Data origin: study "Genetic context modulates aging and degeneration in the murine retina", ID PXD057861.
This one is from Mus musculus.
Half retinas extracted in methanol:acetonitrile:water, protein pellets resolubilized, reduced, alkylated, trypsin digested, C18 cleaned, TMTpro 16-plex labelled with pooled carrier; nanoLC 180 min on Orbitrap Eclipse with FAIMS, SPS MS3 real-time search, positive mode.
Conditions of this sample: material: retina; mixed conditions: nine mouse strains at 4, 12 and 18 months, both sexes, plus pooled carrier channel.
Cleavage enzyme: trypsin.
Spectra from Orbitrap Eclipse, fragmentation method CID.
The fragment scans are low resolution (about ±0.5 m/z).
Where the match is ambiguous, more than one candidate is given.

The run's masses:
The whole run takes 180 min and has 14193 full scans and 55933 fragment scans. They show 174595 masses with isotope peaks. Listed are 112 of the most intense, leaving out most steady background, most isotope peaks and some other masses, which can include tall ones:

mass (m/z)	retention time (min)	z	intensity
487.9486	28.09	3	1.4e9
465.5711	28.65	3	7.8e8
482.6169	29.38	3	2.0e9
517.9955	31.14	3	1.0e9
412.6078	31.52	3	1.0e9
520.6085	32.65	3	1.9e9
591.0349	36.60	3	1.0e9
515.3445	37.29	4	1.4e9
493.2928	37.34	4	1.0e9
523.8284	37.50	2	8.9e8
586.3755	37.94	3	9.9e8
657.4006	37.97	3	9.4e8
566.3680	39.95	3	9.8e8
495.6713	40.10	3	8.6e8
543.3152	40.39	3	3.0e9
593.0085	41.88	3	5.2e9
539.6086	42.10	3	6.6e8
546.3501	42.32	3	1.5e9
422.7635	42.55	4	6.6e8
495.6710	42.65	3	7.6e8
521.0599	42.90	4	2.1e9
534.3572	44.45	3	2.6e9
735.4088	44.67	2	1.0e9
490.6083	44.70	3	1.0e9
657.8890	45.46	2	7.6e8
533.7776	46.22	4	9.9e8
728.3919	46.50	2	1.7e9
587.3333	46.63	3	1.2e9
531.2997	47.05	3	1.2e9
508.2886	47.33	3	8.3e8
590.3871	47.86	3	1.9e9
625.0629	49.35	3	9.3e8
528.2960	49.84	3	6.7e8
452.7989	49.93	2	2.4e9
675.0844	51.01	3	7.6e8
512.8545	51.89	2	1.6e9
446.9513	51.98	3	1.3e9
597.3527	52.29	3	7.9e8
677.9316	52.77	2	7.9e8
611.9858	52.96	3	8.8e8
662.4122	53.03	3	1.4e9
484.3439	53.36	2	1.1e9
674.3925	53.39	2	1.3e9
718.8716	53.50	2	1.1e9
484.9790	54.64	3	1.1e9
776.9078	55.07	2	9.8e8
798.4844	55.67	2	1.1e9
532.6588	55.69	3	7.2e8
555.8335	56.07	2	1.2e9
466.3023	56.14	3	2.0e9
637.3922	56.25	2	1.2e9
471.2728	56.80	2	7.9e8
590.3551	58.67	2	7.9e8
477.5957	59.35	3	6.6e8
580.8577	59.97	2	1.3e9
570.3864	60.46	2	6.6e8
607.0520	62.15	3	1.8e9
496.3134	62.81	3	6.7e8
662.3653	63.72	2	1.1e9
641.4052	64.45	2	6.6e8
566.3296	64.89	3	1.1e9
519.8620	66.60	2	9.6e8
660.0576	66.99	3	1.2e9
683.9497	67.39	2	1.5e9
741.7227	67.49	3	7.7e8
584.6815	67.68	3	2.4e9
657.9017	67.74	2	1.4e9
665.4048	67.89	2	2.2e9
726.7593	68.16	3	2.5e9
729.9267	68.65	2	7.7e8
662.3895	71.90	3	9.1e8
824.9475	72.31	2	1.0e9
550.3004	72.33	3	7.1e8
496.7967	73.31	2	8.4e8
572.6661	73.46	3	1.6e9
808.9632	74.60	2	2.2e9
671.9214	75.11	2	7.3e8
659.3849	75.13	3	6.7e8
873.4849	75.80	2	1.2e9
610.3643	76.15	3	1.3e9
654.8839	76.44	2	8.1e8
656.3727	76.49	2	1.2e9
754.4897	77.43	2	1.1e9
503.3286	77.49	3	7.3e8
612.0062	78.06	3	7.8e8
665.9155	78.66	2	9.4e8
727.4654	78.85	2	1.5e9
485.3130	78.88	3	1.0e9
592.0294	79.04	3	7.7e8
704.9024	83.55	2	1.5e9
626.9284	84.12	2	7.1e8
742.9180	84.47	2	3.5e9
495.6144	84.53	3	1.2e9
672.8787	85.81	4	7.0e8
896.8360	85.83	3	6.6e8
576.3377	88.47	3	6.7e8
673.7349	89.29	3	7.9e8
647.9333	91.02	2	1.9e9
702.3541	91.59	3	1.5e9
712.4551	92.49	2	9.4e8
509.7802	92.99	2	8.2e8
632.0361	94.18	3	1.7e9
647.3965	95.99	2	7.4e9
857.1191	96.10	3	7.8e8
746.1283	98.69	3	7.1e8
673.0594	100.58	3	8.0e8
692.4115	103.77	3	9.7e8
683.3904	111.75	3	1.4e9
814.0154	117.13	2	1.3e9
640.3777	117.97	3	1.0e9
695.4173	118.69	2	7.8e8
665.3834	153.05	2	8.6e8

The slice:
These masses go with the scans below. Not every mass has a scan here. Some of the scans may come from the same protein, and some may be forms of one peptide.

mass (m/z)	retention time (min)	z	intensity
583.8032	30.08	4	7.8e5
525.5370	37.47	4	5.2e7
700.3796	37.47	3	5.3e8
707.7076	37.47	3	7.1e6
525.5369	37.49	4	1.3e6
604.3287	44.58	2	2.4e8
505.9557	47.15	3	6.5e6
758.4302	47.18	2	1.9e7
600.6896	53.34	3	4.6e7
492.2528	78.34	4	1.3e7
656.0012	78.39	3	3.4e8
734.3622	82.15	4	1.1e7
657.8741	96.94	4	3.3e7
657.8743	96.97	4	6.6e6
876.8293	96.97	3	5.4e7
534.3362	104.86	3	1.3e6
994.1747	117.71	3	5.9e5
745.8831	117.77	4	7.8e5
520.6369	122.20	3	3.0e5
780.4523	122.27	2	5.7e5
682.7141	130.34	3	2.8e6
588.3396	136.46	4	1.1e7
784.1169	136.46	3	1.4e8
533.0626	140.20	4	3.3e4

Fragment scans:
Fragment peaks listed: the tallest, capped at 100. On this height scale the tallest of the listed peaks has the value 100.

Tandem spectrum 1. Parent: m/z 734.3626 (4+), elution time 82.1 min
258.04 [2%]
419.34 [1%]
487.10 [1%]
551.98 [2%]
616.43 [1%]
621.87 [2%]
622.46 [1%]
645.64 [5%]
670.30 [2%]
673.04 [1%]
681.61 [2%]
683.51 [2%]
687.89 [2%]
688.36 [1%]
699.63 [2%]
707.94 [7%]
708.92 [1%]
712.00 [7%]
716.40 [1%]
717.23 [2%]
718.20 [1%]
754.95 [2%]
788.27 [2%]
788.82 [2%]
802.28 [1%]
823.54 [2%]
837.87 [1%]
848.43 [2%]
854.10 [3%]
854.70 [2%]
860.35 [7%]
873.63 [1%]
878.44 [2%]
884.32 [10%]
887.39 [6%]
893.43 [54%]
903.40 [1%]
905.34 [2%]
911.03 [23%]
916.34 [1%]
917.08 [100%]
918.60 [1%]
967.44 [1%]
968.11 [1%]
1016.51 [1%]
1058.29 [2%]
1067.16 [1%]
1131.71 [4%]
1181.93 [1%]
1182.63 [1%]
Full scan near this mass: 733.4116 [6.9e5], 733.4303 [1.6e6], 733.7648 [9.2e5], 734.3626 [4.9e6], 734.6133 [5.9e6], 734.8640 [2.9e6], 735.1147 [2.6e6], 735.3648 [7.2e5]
Likeliest peptide: (+304.21)-NPLGDDDAS(+79.97)ATASK(+304.21)TETSQVAPA
ID confidence: tentative, 40%
Other contenders: (+304.21)-NPLGDDDASATAS(+79.97)K(+304.21)TETSQVAPA, doubtful, 25%; (+304.21)-NPLGDDDASAT(+79.97)ASK(+304.21)TETSQVAPA, doubtful, 15%
Localization is not certain.
From: Rhodopsin (Rho, P15409), if the peptide is right
Annotated peaks (first sequence):
b(12)-98^2+ 707.94
y(11)^2+ 712.00
b(21)-98^3+ 884.32
b(20)^3+ 893.43
y(15)^2+ 917.08
b(16)^2+ 1131.71

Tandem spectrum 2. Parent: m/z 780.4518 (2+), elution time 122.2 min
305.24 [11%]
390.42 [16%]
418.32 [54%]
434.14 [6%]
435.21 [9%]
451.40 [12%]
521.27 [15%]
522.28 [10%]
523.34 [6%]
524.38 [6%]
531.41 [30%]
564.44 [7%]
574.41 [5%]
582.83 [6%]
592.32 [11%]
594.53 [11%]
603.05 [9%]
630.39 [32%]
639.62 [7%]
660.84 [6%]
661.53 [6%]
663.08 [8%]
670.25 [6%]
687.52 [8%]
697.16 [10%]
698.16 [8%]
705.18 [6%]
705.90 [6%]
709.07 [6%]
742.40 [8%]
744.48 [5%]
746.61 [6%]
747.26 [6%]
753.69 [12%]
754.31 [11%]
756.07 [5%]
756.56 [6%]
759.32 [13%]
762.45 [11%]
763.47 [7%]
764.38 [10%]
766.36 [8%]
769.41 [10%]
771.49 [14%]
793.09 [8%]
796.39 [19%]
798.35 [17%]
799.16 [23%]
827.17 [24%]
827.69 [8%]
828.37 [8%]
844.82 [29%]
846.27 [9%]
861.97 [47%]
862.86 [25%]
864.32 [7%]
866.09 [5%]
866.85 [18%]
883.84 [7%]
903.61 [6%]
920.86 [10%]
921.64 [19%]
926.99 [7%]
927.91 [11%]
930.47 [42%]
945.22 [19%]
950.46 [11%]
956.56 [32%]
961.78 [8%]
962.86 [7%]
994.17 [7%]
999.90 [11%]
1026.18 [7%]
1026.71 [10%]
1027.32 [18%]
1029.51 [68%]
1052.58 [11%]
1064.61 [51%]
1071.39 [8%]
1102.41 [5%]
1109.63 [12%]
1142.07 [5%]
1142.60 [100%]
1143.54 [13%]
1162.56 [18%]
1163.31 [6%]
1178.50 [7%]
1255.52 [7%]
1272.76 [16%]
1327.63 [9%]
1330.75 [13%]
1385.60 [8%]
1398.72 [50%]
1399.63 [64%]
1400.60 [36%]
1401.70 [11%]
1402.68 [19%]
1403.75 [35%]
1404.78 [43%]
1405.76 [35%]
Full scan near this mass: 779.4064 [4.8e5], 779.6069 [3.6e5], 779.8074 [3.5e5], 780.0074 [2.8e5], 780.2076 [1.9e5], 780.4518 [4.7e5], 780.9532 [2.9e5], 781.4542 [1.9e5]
Likeliest peptide: (+304.21)-IIVGSFMGYLR
ID confidence: confident, 99%
From: Protein PTHB1 (Bbs9, Q811G0)
Annotated peaks:
a(1) 390.42
b(1) 418.32
y(3) 451.40
b(2) 531.41
b(3) 630.39
b(4) 687.52
a(5) 746.61
b(5)-18 756.56
y(6)-17 769.41
precursor-18^2+ 771.49
b(6)-18 903.61
b(6) 921.64
y(8) 930.47
y(9) 1029.51
b(7) 1052.58
b(8) 1109.63
y(10) 1142.60
y(10) isotope 1143.54
b(9) 1272.76

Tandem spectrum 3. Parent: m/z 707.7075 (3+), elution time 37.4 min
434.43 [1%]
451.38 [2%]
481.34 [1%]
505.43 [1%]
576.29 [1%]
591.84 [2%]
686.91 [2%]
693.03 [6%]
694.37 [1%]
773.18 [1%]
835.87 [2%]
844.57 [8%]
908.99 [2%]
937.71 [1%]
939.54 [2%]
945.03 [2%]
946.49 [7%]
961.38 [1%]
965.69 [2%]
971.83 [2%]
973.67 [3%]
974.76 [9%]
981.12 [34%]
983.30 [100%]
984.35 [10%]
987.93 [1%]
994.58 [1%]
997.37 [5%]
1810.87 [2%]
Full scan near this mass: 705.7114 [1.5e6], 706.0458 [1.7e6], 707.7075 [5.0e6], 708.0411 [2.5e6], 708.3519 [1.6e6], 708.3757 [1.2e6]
Likeliest peptide: (+304.21)-EAAAQQQESATTQK(+304.21), carrying a sodium ion in place of a proton (+21.982 Da) at an undetermined site
ID confidence: tentative, 40%
From: Rhodopsin (Rho, P15409), if the peptide is right
Annotated peaks:
y(1) 451.38
y(13)^2+ 844.57

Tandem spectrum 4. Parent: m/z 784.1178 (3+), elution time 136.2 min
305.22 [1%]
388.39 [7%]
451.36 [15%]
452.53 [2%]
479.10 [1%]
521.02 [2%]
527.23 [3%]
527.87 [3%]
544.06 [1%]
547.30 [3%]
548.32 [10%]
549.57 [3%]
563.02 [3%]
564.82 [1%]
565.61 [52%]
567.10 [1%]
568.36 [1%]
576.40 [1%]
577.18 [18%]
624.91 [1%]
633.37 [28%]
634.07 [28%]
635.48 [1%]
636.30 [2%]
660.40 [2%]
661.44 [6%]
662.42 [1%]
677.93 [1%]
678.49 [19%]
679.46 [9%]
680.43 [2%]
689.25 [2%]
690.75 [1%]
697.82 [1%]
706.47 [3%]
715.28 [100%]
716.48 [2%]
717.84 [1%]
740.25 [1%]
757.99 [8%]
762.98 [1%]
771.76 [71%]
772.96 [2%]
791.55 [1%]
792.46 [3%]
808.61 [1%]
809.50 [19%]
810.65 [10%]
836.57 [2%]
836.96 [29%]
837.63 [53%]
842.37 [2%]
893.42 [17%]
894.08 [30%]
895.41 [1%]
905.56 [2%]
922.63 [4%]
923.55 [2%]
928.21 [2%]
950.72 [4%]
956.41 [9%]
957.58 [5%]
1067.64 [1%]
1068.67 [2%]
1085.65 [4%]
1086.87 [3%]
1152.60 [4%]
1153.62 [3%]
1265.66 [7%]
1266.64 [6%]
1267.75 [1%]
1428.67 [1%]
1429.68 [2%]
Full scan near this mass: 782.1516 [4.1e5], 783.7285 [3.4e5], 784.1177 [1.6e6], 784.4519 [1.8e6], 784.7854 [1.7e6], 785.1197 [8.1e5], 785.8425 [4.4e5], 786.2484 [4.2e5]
Likeliest peptide: (+304.21)-SSSIYNPVIYIMLNK(+304.21)
ID confidence: confident, 99%
From: Rhodopsin (Rho, P15409)
Annotated peaks:
y(1) 451.36
y(1) isotope 452.53
b(7)^2+ 527.23
y(2)-18 547.30
b(3)-18 548.32
y(2) 565.61
b(8)^2+ 577.18
b(9)^2+ 633.37
y(3) 678.49
b(10)^2+ 715.28
b(11)^2+ 771.76
y(4)-17 792.46
y(4) 809.50
y(4) isotope 810.65
b(12)^2+ or y(11)^2+ 836.96
b(5) 842.37
b(13)^2+ or y(12)^2+ 893.42
y(5) 922.63
y(5) isotope 923.55
b(14)^2+ 950.72
b(6) 956.41
b(6) isotope 957.58
y(6) 1085.65
b(8) 1152.60
b(8) isotope 1153.62
b(9) 1265.66
b(9) isotope 1266.64

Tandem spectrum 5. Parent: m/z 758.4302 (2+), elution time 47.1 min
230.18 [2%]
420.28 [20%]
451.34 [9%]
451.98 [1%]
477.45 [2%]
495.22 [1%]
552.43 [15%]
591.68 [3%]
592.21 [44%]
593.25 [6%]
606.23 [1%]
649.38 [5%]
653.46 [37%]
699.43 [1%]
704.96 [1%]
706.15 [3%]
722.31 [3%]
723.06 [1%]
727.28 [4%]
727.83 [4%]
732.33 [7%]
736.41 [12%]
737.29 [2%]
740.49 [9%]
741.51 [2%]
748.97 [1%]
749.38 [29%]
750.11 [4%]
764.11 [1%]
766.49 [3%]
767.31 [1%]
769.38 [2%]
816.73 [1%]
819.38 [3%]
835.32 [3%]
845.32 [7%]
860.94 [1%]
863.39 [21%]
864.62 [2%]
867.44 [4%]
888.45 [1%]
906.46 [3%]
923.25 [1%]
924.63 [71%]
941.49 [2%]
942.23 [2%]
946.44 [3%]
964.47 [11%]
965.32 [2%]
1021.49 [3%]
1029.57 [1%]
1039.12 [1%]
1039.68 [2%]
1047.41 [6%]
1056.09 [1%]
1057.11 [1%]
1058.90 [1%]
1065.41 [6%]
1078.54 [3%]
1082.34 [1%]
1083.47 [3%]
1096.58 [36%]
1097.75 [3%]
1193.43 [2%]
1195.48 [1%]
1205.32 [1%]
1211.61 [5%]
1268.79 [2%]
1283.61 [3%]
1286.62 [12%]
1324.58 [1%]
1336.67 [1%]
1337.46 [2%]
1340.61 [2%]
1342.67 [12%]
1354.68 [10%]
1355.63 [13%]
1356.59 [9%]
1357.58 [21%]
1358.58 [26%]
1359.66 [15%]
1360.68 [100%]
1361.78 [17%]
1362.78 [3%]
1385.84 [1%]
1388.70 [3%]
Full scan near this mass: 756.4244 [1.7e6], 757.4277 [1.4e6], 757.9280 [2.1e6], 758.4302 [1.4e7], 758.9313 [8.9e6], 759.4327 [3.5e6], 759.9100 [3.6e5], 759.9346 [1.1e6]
Likeliest peptide: (+304.21)-DGDGTITTK(+304.21)
ID confidence: confident, 99%
From: Calmodulin-1 (Calm1, P0DP26)
Annotated peaks:
b(1) 420.28
y(1) 451.34
y(2) 552.43
b(3) 592.21
b(3) isotope 593.25
b(4) 649.38
y(3) 653.46
a(5) 722.31
b(5)-18 732.33
precursor-18^2+ 749.38
y(4) 766.49
y(4) isotope 767.31
b(6)-18 845.32
b(6) 863.39
y(5) 867.44
y(6) 924.63
b(7)-18 946.44
b(7) 964.47
b(7) isotope 965.32
b(8)-18 1047.41
b(8) 1065.41
y(8)-18 1078.54
y(8) 1096.58
y(8) isotope 1097.75

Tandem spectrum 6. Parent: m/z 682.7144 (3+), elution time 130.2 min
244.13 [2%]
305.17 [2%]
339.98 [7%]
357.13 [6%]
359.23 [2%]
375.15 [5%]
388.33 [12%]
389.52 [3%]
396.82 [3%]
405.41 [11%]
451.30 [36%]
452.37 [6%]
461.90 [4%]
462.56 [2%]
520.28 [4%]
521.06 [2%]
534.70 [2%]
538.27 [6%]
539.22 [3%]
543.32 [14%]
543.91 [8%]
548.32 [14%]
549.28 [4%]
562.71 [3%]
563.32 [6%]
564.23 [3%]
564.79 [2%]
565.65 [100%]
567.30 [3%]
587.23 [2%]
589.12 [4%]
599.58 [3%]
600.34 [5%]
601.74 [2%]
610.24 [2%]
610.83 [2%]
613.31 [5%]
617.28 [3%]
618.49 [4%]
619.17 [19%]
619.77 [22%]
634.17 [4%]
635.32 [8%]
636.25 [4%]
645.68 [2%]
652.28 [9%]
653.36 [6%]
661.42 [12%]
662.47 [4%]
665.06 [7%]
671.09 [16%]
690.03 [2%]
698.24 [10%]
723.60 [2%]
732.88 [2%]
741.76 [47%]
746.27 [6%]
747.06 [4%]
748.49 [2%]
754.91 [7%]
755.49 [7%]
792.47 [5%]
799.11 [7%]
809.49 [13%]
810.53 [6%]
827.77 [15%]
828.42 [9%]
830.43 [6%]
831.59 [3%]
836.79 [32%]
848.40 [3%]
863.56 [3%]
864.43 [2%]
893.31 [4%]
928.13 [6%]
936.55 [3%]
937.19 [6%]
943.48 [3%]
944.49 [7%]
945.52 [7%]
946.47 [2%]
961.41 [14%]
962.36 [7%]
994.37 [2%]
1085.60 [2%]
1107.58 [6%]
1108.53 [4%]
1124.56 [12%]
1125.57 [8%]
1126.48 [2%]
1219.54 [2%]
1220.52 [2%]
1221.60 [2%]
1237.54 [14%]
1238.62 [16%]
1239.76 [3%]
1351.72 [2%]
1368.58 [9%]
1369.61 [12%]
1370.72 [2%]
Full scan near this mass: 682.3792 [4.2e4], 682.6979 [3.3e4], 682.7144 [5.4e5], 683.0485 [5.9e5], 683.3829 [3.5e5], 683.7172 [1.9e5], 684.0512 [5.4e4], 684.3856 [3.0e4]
Against scan 4, this peptide measures about 304.21 Da lighter. Recurring here: that scan's y(1), y(4) and y(6). Moved by the same mass, divided by the ion's charge: scan 4's b(5) to 538.27, b(6) to 652.28, b(8) to 848.40, b(9) to 961.41, b(11)^2+ to 619.77.
Likeliest peptide: SSSIYNPVIYIMLNK(+304.21)
ID confidence: confident, 99%
From: Rhodopsin (Rho, P15409)
Annotated peaks:
b(4)-18 357.13
y(4)^2+ 405.41
y(1) 451.30
y(1) isotope 452.37
b(5) 538.27
b(5) isotope 539.22
y(6)^2+ 543.32
y(2)-17 548.32
y(2)-17 isotope 549.28
b(11)^2+ 619.77
b(6)-17 635.32
b(6)-17 isotope 636.25
b(6) 652.28
y(3)-17 661.42
y(3)-17 isotope 662.47
y(9)^2+ 698.24
b(13)^2+ 741.76
y(10)^2+ 754.91
y(4)-17 792.47
y(4) 809.49
y(4) isotope 810.53
b(8)-18 830.43
b(8)-18 isotope 831.59
y(11)^2+ 836.79
b(8) 848.40
y(13)^2+ 936.55
b(9)-18 943.48
b(9)-17 944.49
b(9) 961.41
b(9) isotope 962.36
y(6) 1085.60
b(10) 1124.56
b(10) isotope 1125.57
b(11) 1237.54
b(12) 1368.58

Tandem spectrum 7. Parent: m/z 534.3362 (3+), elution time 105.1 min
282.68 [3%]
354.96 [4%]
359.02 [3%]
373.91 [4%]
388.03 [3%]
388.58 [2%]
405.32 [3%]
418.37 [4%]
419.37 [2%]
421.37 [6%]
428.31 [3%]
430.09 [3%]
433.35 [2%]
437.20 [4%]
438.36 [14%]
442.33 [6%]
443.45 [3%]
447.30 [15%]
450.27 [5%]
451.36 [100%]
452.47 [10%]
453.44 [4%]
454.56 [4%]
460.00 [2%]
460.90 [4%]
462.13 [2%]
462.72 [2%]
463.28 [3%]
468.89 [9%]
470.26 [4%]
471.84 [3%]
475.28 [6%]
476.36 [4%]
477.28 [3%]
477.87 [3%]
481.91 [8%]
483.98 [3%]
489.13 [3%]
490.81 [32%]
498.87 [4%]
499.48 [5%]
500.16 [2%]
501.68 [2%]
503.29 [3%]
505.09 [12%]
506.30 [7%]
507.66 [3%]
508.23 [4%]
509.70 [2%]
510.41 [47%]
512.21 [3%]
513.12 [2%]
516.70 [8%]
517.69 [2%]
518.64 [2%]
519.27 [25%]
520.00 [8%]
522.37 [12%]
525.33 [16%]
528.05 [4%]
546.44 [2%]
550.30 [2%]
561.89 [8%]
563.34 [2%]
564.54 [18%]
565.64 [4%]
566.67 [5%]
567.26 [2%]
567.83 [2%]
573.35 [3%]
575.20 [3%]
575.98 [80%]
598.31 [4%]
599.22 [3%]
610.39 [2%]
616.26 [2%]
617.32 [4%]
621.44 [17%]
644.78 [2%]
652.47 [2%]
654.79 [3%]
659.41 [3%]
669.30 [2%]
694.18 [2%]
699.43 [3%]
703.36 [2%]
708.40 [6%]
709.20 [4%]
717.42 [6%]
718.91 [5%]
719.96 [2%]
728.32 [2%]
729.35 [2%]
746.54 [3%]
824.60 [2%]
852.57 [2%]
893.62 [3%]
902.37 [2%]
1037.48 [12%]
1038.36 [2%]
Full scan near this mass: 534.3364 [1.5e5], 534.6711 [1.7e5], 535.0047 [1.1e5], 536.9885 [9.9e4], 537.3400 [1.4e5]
Likeliest peptide: (+304.21)-LLQSFSGLK(+304.21)
ID confidence: confident, 99%
From: Protein PTHB1 (Bbs9, Q811G0)
Annotated peaks:
b(1) 418.37
b(5)-18^2+ 438.36
b(5)^2+ 447.30
y(1) 451.36
y(1) isotope 452.47
b(6)^2+ 490.81
b(7)-18^2+ 510.41
b(7)^2+ 519.27
y(2) 564.54
y(2) isotope 565.64
b(8)^2+ 575.98
y(3) 621.44
b(3) 659.41
y(4) 708.40
b(4) 746.54
b(5) 893.62
b(7) 1037.48
b(7) isotope 1038.36

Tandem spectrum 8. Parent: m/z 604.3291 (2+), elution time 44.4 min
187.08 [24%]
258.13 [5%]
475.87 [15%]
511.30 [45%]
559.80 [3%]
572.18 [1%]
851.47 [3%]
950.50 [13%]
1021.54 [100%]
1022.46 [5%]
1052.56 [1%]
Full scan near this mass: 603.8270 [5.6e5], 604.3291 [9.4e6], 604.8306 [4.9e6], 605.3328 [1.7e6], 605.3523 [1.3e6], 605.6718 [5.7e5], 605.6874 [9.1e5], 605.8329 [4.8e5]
Likeliest peptide: (+304.21)-TETSQVAPA
ID confidence: confident, 99%
From: Rhodopsin (Rho, P15409)
Annotated peaks:
y(2) 187.08
y(3) 258.13
b(8)^2+ 559.80
b(5) 851.47
b(6) 950.50
b(7) 1021.54
b(7) isotope 1022.46

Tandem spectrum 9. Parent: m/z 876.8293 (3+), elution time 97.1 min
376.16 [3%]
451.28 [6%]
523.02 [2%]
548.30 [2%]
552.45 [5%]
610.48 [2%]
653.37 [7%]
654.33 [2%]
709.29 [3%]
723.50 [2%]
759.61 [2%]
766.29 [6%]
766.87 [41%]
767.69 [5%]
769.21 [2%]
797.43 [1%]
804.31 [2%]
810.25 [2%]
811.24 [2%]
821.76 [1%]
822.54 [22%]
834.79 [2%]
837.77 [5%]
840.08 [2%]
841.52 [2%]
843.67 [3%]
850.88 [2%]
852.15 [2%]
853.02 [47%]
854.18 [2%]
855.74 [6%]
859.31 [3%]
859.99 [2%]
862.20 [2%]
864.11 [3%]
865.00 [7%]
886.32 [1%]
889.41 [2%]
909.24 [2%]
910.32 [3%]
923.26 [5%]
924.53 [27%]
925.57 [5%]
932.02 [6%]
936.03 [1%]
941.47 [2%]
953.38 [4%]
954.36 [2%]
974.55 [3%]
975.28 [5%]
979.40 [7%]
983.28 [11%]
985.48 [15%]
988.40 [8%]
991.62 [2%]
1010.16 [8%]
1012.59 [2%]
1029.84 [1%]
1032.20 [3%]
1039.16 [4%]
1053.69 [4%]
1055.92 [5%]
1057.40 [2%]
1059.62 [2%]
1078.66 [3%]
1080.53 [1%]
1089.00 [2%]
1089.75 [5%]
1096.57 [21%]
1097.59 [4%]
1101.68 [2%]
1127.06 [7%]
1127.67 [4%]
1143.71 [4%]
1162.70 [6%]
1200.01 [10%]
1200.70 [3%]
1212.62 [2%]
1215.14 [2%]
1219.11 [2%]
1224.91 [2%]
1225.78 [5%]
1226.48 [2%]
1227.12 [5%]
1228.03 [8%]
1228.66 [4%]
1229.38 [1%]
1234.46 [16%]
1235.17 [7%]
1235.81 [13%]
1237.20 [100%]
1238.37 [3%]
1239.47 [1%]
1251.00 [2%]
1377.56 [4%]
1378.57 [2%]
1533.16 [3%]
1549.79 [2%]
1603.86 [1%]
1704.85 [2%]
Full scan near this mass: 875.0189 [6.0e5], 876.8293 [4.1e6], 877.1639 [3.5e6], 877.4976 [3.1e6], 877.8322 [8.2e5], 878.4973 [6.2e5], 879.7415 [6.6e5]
Compared with scan 5, this peptide measures about 1112.62 Da heavier. The peaks in common include scan 5's y(1), y(2), y(3), y(6) and y(8). Shifted by that mass: that scan's b(3) to 1704.85 (b(10) here).
Likeliest peptide: (+304.21)-AFSLFDK(+304.21)DGDGTITTK(+304.21)
ID confidence: confident, 99%
From: Calmodulin-1 (Calm1, P0DP26)
Annotated peaks:
b(1) 376.16
y(1) 451.28
y(2) 552.45
y(3) 653.37
y(3) isotope 654.33
b(8)^2+ 766.87
y(10)^2+ 822.54
b(10)^2+ 853.02
y(6) 924.53
y(6) isotope 925.57
b(12)^2+ 932.02
b(6) 985.48
b(13)^2+ 988.40
y(13)^2+ 1010.16
b(14)^2+ 1039.16
y(14)^2+ 1053.69
b(15)^2+ 1089.75
y(8) 1096.57
y(8) isotope 1097.59
y(15)^2+ 1127.06
b(10) 1704.85

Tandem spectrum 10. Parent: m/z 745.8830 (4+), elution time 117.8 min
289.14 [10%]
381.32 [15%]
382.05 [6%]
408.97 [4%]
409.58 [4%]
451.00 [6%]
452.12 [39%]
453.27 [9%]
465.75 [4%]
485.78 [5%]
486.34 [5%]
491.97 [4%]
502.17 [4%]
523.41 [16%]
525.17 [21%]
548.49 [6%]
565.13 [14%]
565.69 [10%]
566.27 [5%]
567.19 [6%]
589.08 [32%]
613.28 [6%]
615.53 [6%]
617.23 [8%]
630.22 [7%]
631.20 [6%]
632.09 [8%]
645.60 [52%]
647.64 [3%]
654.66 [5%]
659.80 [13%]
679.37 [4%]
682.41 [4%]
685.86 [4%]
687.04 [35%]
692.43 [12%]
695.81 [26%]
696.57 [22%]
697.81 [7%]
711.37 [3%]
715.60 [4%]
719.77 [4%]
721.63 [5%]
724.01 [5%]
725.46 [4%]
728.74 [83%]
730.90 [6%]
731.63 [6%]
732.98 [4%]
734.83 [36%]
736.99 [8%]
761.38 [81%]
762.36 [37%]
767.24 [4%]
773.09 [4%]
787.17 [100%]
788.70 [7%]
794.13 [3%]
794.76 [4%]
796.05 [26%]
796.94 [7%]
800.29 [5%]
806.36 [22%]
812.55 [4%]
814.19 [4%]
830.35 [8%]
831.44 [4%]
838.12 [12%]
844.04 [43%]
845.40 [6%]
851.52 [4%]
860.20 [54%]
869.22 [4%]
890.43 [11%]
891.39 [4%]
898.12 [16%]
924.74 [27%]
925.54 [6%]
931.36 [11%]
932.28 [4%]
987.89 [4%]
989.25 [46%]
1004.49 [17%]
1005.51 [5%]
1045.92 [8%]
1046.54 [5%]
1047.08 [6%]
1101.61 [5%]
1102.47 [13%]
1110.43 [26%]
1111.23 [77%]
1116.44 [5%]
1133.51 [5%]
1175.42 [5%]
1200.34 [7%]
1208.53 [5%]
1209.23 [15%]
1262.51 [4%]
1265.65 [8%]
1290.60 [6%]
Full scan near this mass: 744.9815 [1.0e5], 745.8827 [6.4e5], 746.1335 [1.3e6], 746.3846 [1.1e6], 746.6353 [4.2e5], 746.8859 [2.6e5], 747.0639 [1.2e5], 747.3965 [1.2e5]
Likeliest peptide: (+304.21)-IFHDLDMLTTVQEENEPVIYNR
ID confidence: confident, 99%
From: Serine beta-lactamase-like protein LACTB, mitochondrial (Lactb, Q9EP89)
Annotated peaks:
y(2) 289.14
y(6)^2+ 381.32
y(3) 452.12
y(3) isotope 453.27
b(6)^2+ 523.41
y(4) or b(2) 565.13
b(7)^2+ 589.08
y(10)^2+ 632.09
b(8)^2+ 645.60
y(11)^2+ or b(9)^2+ 695.81
y(6) 761.38
y(6) isotope 762.36
b(11)-18^2+ or y(13)-18^2+ 787.17
y(13)^2+ or b(11)^2+ 796.05
y(20)^3+ 806.36
b(12)^2+ 860.20
y(7) 890.43
y(7) isotope 891.39
b(13)^2+ 924.74
b(14)^2+ 989.25
y(8) 1004.49
y(8) isotope 1005.51
b(15)^2+ 1045.92
b(16)^2+ 1110.43
y(9) 1133.51
y(10) 1262.51

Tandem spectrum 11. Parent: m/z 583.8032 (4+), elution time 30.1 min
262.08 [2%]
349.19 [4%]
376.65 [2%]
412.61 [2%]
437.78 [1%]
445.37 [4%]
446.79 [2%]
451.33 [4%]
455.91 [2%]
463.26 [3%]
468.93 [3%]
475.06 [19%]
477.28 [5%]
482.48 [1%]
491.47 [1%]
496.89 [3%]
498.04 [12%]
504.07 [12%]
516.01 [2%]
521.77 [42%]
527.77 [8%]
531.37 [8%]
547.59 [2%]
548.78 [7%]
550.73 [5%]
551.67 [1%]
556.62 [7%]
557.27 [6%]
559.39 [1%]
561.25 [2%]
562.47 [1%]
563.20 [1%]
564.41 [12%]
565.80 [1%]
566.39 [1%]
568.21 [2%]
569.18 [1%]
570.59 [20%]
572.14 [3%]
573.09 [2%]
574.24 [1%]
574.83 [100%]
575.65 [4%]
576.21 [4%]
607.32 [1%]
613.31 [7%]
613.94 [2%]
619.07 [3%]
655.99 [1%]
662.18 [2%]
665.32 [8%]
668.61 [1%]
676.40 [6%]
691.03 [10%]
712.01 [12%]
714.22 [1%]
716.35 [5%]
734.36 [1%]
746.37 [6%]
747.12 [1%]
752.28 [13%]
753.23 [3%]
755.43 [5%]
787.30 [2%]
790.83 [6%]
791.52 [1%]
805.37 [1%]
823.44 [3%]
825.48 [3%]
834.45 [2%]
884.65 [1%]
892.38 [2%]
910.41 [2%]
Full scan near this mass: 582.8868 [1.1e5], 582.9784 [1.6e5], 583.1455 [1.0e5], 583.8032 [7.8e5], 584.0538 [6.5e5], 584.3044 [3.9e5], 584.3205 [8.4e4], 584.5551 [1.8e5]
Likeliest peptide: (+304.21)-SAPK(+304.21)EDDASASTSQSSR
ID confidence: confident, 99%
From: Eukaryotic translation initiation factor 4B (Eif4b, Q8BGD9)
Annotated peaks:
y(3) 349.19
b(2)-18 445.37
b(2) 463.26
y(4) 477.28
y(11)^2+ 548.78
y(5) 564.41
y(6) 665.32
b(8)^2+ 712.01
y(7) 752.28
y(7) isotope 753.23
b(9)^2+ 755.43
y(8) 823.44
b(11)^2+ 834.45
y(9) 910.41

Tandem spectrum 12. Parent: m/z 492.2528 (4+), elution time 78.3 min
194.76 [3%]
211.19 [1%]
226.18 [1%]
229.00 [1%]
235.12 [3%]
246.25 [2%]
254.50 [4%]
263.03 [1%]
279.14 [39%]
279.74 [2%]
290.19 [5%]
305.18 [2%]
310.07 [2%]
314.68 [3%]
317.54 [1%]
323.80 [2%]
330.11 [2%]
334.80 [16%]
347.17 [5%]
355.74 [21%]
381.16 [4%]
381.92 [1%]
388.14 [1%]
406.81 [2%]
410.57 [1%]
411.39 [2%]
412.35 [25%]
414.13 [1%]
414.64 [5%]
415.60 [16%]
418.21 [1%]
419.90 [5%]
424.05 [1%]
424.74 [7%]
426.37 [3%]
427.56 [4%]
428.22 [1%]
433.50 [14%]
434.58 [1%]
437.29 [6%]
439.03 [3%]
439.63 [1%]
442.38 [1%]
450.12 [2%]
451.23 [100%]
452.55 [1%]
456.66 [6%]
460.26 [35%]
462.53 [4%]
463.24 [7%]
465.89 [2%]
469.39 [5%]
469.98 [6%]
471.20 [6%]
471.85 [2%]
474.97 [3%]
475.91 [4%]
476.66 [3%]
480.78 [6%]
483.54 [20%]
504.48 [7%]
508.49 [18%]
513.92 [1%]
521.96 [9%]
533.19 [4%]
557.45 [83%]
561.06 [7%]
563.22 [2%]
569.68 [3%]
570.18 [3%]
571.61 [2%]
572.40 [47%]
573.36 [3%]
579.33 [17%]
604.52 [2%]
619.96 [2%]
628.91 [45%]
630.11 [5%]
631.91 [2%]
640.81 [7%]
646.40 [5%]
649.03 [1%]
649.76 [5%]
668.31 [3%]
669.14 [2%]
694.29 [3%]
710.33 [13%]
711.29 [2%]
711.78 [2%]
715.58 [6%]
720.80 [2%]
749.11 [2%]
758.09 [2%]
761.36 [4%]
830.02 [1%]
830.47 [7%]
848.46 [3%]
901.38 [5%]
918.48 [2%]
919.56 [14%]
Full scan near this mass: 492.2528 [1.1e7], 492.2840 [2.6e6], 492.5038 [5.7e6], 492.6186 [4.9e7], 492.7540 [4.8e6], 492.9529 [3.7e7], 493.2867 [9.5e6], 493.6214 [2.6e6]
Likeliest peptide: (+304.21)-NC(+57.02)MLTTLC(+57.02)C(+57.02)GK(+304.21)
ID confidence: confident, 99%
From: Rhodopsin (Rho, P15409)
Annotated peaks:
y(3)^2+ 334.80
b(3)^2+ 355.74
b(4)^2+ 412.35
y(1) 451.23
y(2) 508.49
y(6)^2+ 521.96
y(7)^2+ 572.40
b(2) 579.33
y(8)^2+ 628.91
y(3) 668.31
y(3) isotope 669.14
b(3) 710.33
b(3) isotope 711.29

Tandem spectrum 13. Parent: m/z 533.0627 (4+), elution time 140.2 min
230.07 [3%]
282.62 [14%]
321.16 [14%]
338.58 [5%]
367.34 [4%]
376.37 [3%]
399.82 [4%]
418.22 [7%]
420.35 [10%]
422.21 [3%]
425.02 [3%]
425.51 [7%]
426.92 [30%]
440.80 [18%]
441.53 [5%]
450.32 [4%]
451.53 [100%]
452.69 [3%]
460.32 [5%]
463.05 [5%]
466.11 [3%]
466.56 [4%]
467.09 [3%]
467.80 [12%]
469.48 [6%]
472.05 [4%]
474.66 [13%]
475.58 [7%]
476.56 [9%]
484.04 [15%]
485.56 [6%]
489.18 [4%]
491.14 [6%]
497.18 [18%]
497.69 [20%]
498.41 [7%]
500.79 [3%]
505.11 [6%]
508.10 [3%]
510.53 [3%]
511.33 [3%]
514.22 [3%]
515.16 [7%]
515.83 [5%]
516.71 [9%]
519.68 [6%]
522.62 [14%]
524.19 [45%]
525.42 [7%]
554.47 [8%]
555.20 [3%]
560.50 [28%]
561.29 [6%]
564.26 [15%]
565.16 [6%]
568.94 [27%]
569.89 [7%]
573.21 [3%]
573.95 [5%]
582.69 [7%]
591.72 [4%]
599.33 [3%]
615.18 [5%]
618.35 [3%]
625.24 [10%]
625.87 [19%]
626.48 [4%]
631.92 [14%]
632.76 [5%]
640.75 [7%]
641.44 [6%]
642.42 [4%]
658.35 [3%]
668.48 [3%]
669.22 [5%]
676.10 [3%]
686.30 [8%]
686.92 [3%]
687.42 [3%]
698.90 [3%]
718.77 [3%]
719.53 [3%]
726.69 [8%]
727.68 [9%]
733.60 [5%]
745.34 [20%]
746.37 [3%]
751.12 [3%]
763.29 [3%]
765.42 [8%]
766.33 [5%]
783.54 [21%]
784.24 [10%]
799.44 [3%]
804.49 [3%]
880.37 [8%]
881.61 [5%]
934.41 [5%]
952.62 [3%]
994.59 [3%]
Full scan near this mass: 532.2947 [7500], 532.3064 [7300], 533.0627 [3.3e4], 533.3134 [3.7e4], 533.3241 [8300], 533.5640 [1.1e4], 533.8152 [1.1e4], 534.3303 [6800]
Likeliest peptide: (+304.21)-WAGGGFLSTVGDLLK(+304.21)
ID confidence: confident, 99%
From: Serine beta-lactamase-like protein LACTB, mitochondrial (Lactb, Q9EP89)
Annotated peaks:
y(2)^2+ 282.62
y(1) 451.53
y(1) isotope 452.69
b(7)^2+ 497.69
y(2) 564.26
y(2) isotope 565.16
y(8)^2+ 568.94
y(9)^2+ 625.87
b(10)-18^2+ 631.92
y(11)^2+ 727.68
b(13)^2+ 783.54
b(6) 880.37

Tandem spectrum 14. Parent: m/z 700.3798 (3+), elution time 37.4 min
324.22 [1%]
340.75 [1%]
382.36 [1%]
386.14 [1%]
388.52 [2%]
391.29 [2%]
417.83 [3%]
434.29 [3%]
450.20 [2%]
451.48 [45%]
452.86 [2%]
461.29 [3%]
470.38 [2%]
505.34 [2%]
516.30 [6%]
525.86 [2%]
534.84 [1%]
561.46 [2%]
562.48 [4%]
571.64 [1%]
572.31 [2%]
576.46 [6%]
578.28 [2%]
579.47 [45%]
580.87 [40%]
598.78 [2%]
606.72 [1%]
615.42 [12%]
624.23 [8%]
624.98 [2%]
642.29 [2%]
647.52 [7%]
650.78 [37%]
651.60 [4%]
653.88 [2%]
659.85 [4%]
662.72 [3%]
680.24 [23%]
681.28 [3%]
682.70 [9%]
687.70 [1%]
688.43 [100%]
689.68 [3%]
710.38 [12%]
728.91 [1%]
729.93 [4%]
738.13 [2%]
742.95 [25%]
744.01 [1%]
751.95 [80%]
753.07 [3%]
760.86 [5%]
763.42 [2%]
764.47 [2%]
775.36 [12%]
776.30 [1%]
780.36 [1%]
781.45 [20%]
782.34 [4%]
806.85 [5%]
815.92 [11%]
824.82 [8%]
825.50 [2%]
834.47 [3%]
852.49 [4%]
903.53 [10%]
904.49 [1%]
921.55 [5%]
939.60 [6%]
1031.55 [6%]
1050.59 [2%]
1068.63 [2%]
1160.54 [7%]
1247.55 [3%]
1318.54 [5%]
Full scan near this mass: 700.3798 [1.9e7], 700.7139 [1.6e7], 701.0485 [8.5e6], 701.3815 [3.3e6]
Likeliest peptide: (+304.21)-EAAAQQQESATTQK(+304.21)
ID confidence: confident, 99%
From: Rhodopsin (Rho, P15409)
Annotated peaks:
y(1) 451.48
b(7)^2+ 516.30
y(2)-18 561.46
b(3) 576.46
y(2) 579.47
b(8)^2+ 580.87
y(8)^2+ 598.78
b(9)-18^2+ 615.42
b(4) 647.52
b(10)-18^2+ 650.78
b(10)^2+ 659.85
y(3) 680.24
y(3) isotope 681.28
b(11)^2+ 710.38
b(12)-18^2+ 751.95
b(12)^2+ 760.86
y(4)-17 764.47
b(5) 775.36
b(5) isotope 776.30
y(4) 781.45
y(4) isotope 782.34
b(13)-18^2+ 815.92
y(5)-18 834.47
y(5) 852.49
b(6) 903.53
b(6) isotope 904.49
y(6)-18 921.55
y(6) 939.60
b(7) 1031.55
y(7)-18 1050.59
y(7) 1068.63
b(8) 1160.54
b(9) 1247.55
b(10) 1318.54

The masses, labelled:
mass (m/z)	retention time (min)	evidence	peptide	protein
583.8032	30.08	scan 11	(+304.21)-SAPK(+304.21)EDDASASTSQSSR	Eif4b
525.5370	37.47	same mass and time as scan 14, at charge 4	(+304.21)-EAAAQQQESATTQK(+304.21)	Rho
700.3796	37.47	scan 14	(+304.21)-EAAAQQQESATTQK(+304.21)	Rho
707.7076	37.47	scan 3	(+304.21)-EAAAQQQESATTQK(+304.21) with a sodium ion in place of a proton (+21.982 Da) (unlocalised) (only a guess)	Rho, if the peptide is right
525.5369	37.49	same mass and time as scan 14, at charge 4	(+304.21)-EAAAQQQESATTQK(+304.21)	Rho
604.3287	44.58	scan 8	(+304.21)-TETSQVAPA	Rho
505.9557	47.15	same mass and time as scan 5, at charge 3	(+304.21)-DGDGTITTK(+304.21)	Calm1
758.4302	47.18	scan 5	(+304.21)-DGDGTITTK(+304.21)	Calm1
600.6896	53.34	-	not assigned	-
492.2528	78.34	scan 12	(+304.21)-NC(+57.02)MLTTLC(+57.02)C(+57.02)GK(+304.21)	Rho
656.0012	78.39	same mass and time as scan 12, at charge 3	(+304.21)-NC(+57.02)MLTTLC(+57.02)C(+57.02)GK(+304.21)	Rho
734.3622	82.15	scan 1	(+304.21)-NPLGDDDAS(+79.97)ATASK(+304.21)TETSQVAPA (only a guess)	Rho, if the peptide is right
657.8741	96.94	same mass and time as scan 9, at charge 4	(+304.21)-AFSLFDK(+304.21)DGDGTITTK(+304.21)	Calm1
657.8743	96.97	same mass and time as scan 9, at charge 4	(+304.21)-AFSLFDK(+304.21)DGDGTITTK(+304.21)	Calm1
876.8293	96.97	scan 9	(+304.21)-AFSLFDK(+304.21)DGDGTITTK(+304.21)	Calm1
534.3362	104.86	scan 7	(+304.21)-LLQSFSGLK(+304.21)	Bbs9
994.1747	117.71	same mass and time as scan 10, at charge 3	(+304.21)-IFHDLDMLTTVQEENEPVIYNR	Lactb
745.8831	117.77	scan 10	(+304.21)-IFHDLDMLTTVQEENEPVIYNR	Lactb
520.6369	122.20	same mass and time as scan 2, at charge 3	(+304.21)-IIVGSFMGYLR	Bbs9
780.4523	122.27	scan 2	(+304.21)-IIVGSFMGYLR	Bbs9
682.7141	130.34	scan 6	SSSIYNPVIYIMLNK(+304.21)	Rho
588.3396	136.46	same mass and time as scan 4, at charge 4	(+304.21)-SSSIYNPVIYIMLNK(+304.21)	Rho
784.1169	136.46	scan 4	(+304.21)-SSSIYNPVIYIMLNK(+304.21)	Rho
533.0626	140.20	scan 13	(+304.21)-WAGGGFLSTVGDLLK(+304.21)	Lactb

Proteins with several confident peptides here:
- Scans 2 and 7: 2 peptides of Protein PTHB1 (Bbs9, Q811G0). These scans cover residues 40-50 and 719-727 of its 885 residues.
- Scans 4, 6, 8, 12 and 14: 4 peptides of Rhodopsin (Rho, P15409). These scans cover residues 232-245, 297-311, 315-325 and 340-348 of its 348 residues. Scans 1 and 3 may belong here too.
- Scans 5 and 9: 2 peptides of Calmodulin-1 (Calm1, P0DP26). These scans cover residues 16-31 of its 149 residues.
- Scans 10 and 13: 2 peptides of Serine beta-lactamase-like protein LACTB, mitochondrial (Lactb, Q9EP89). These scans cover residues 354-375 and 399-413 of its 551 residues.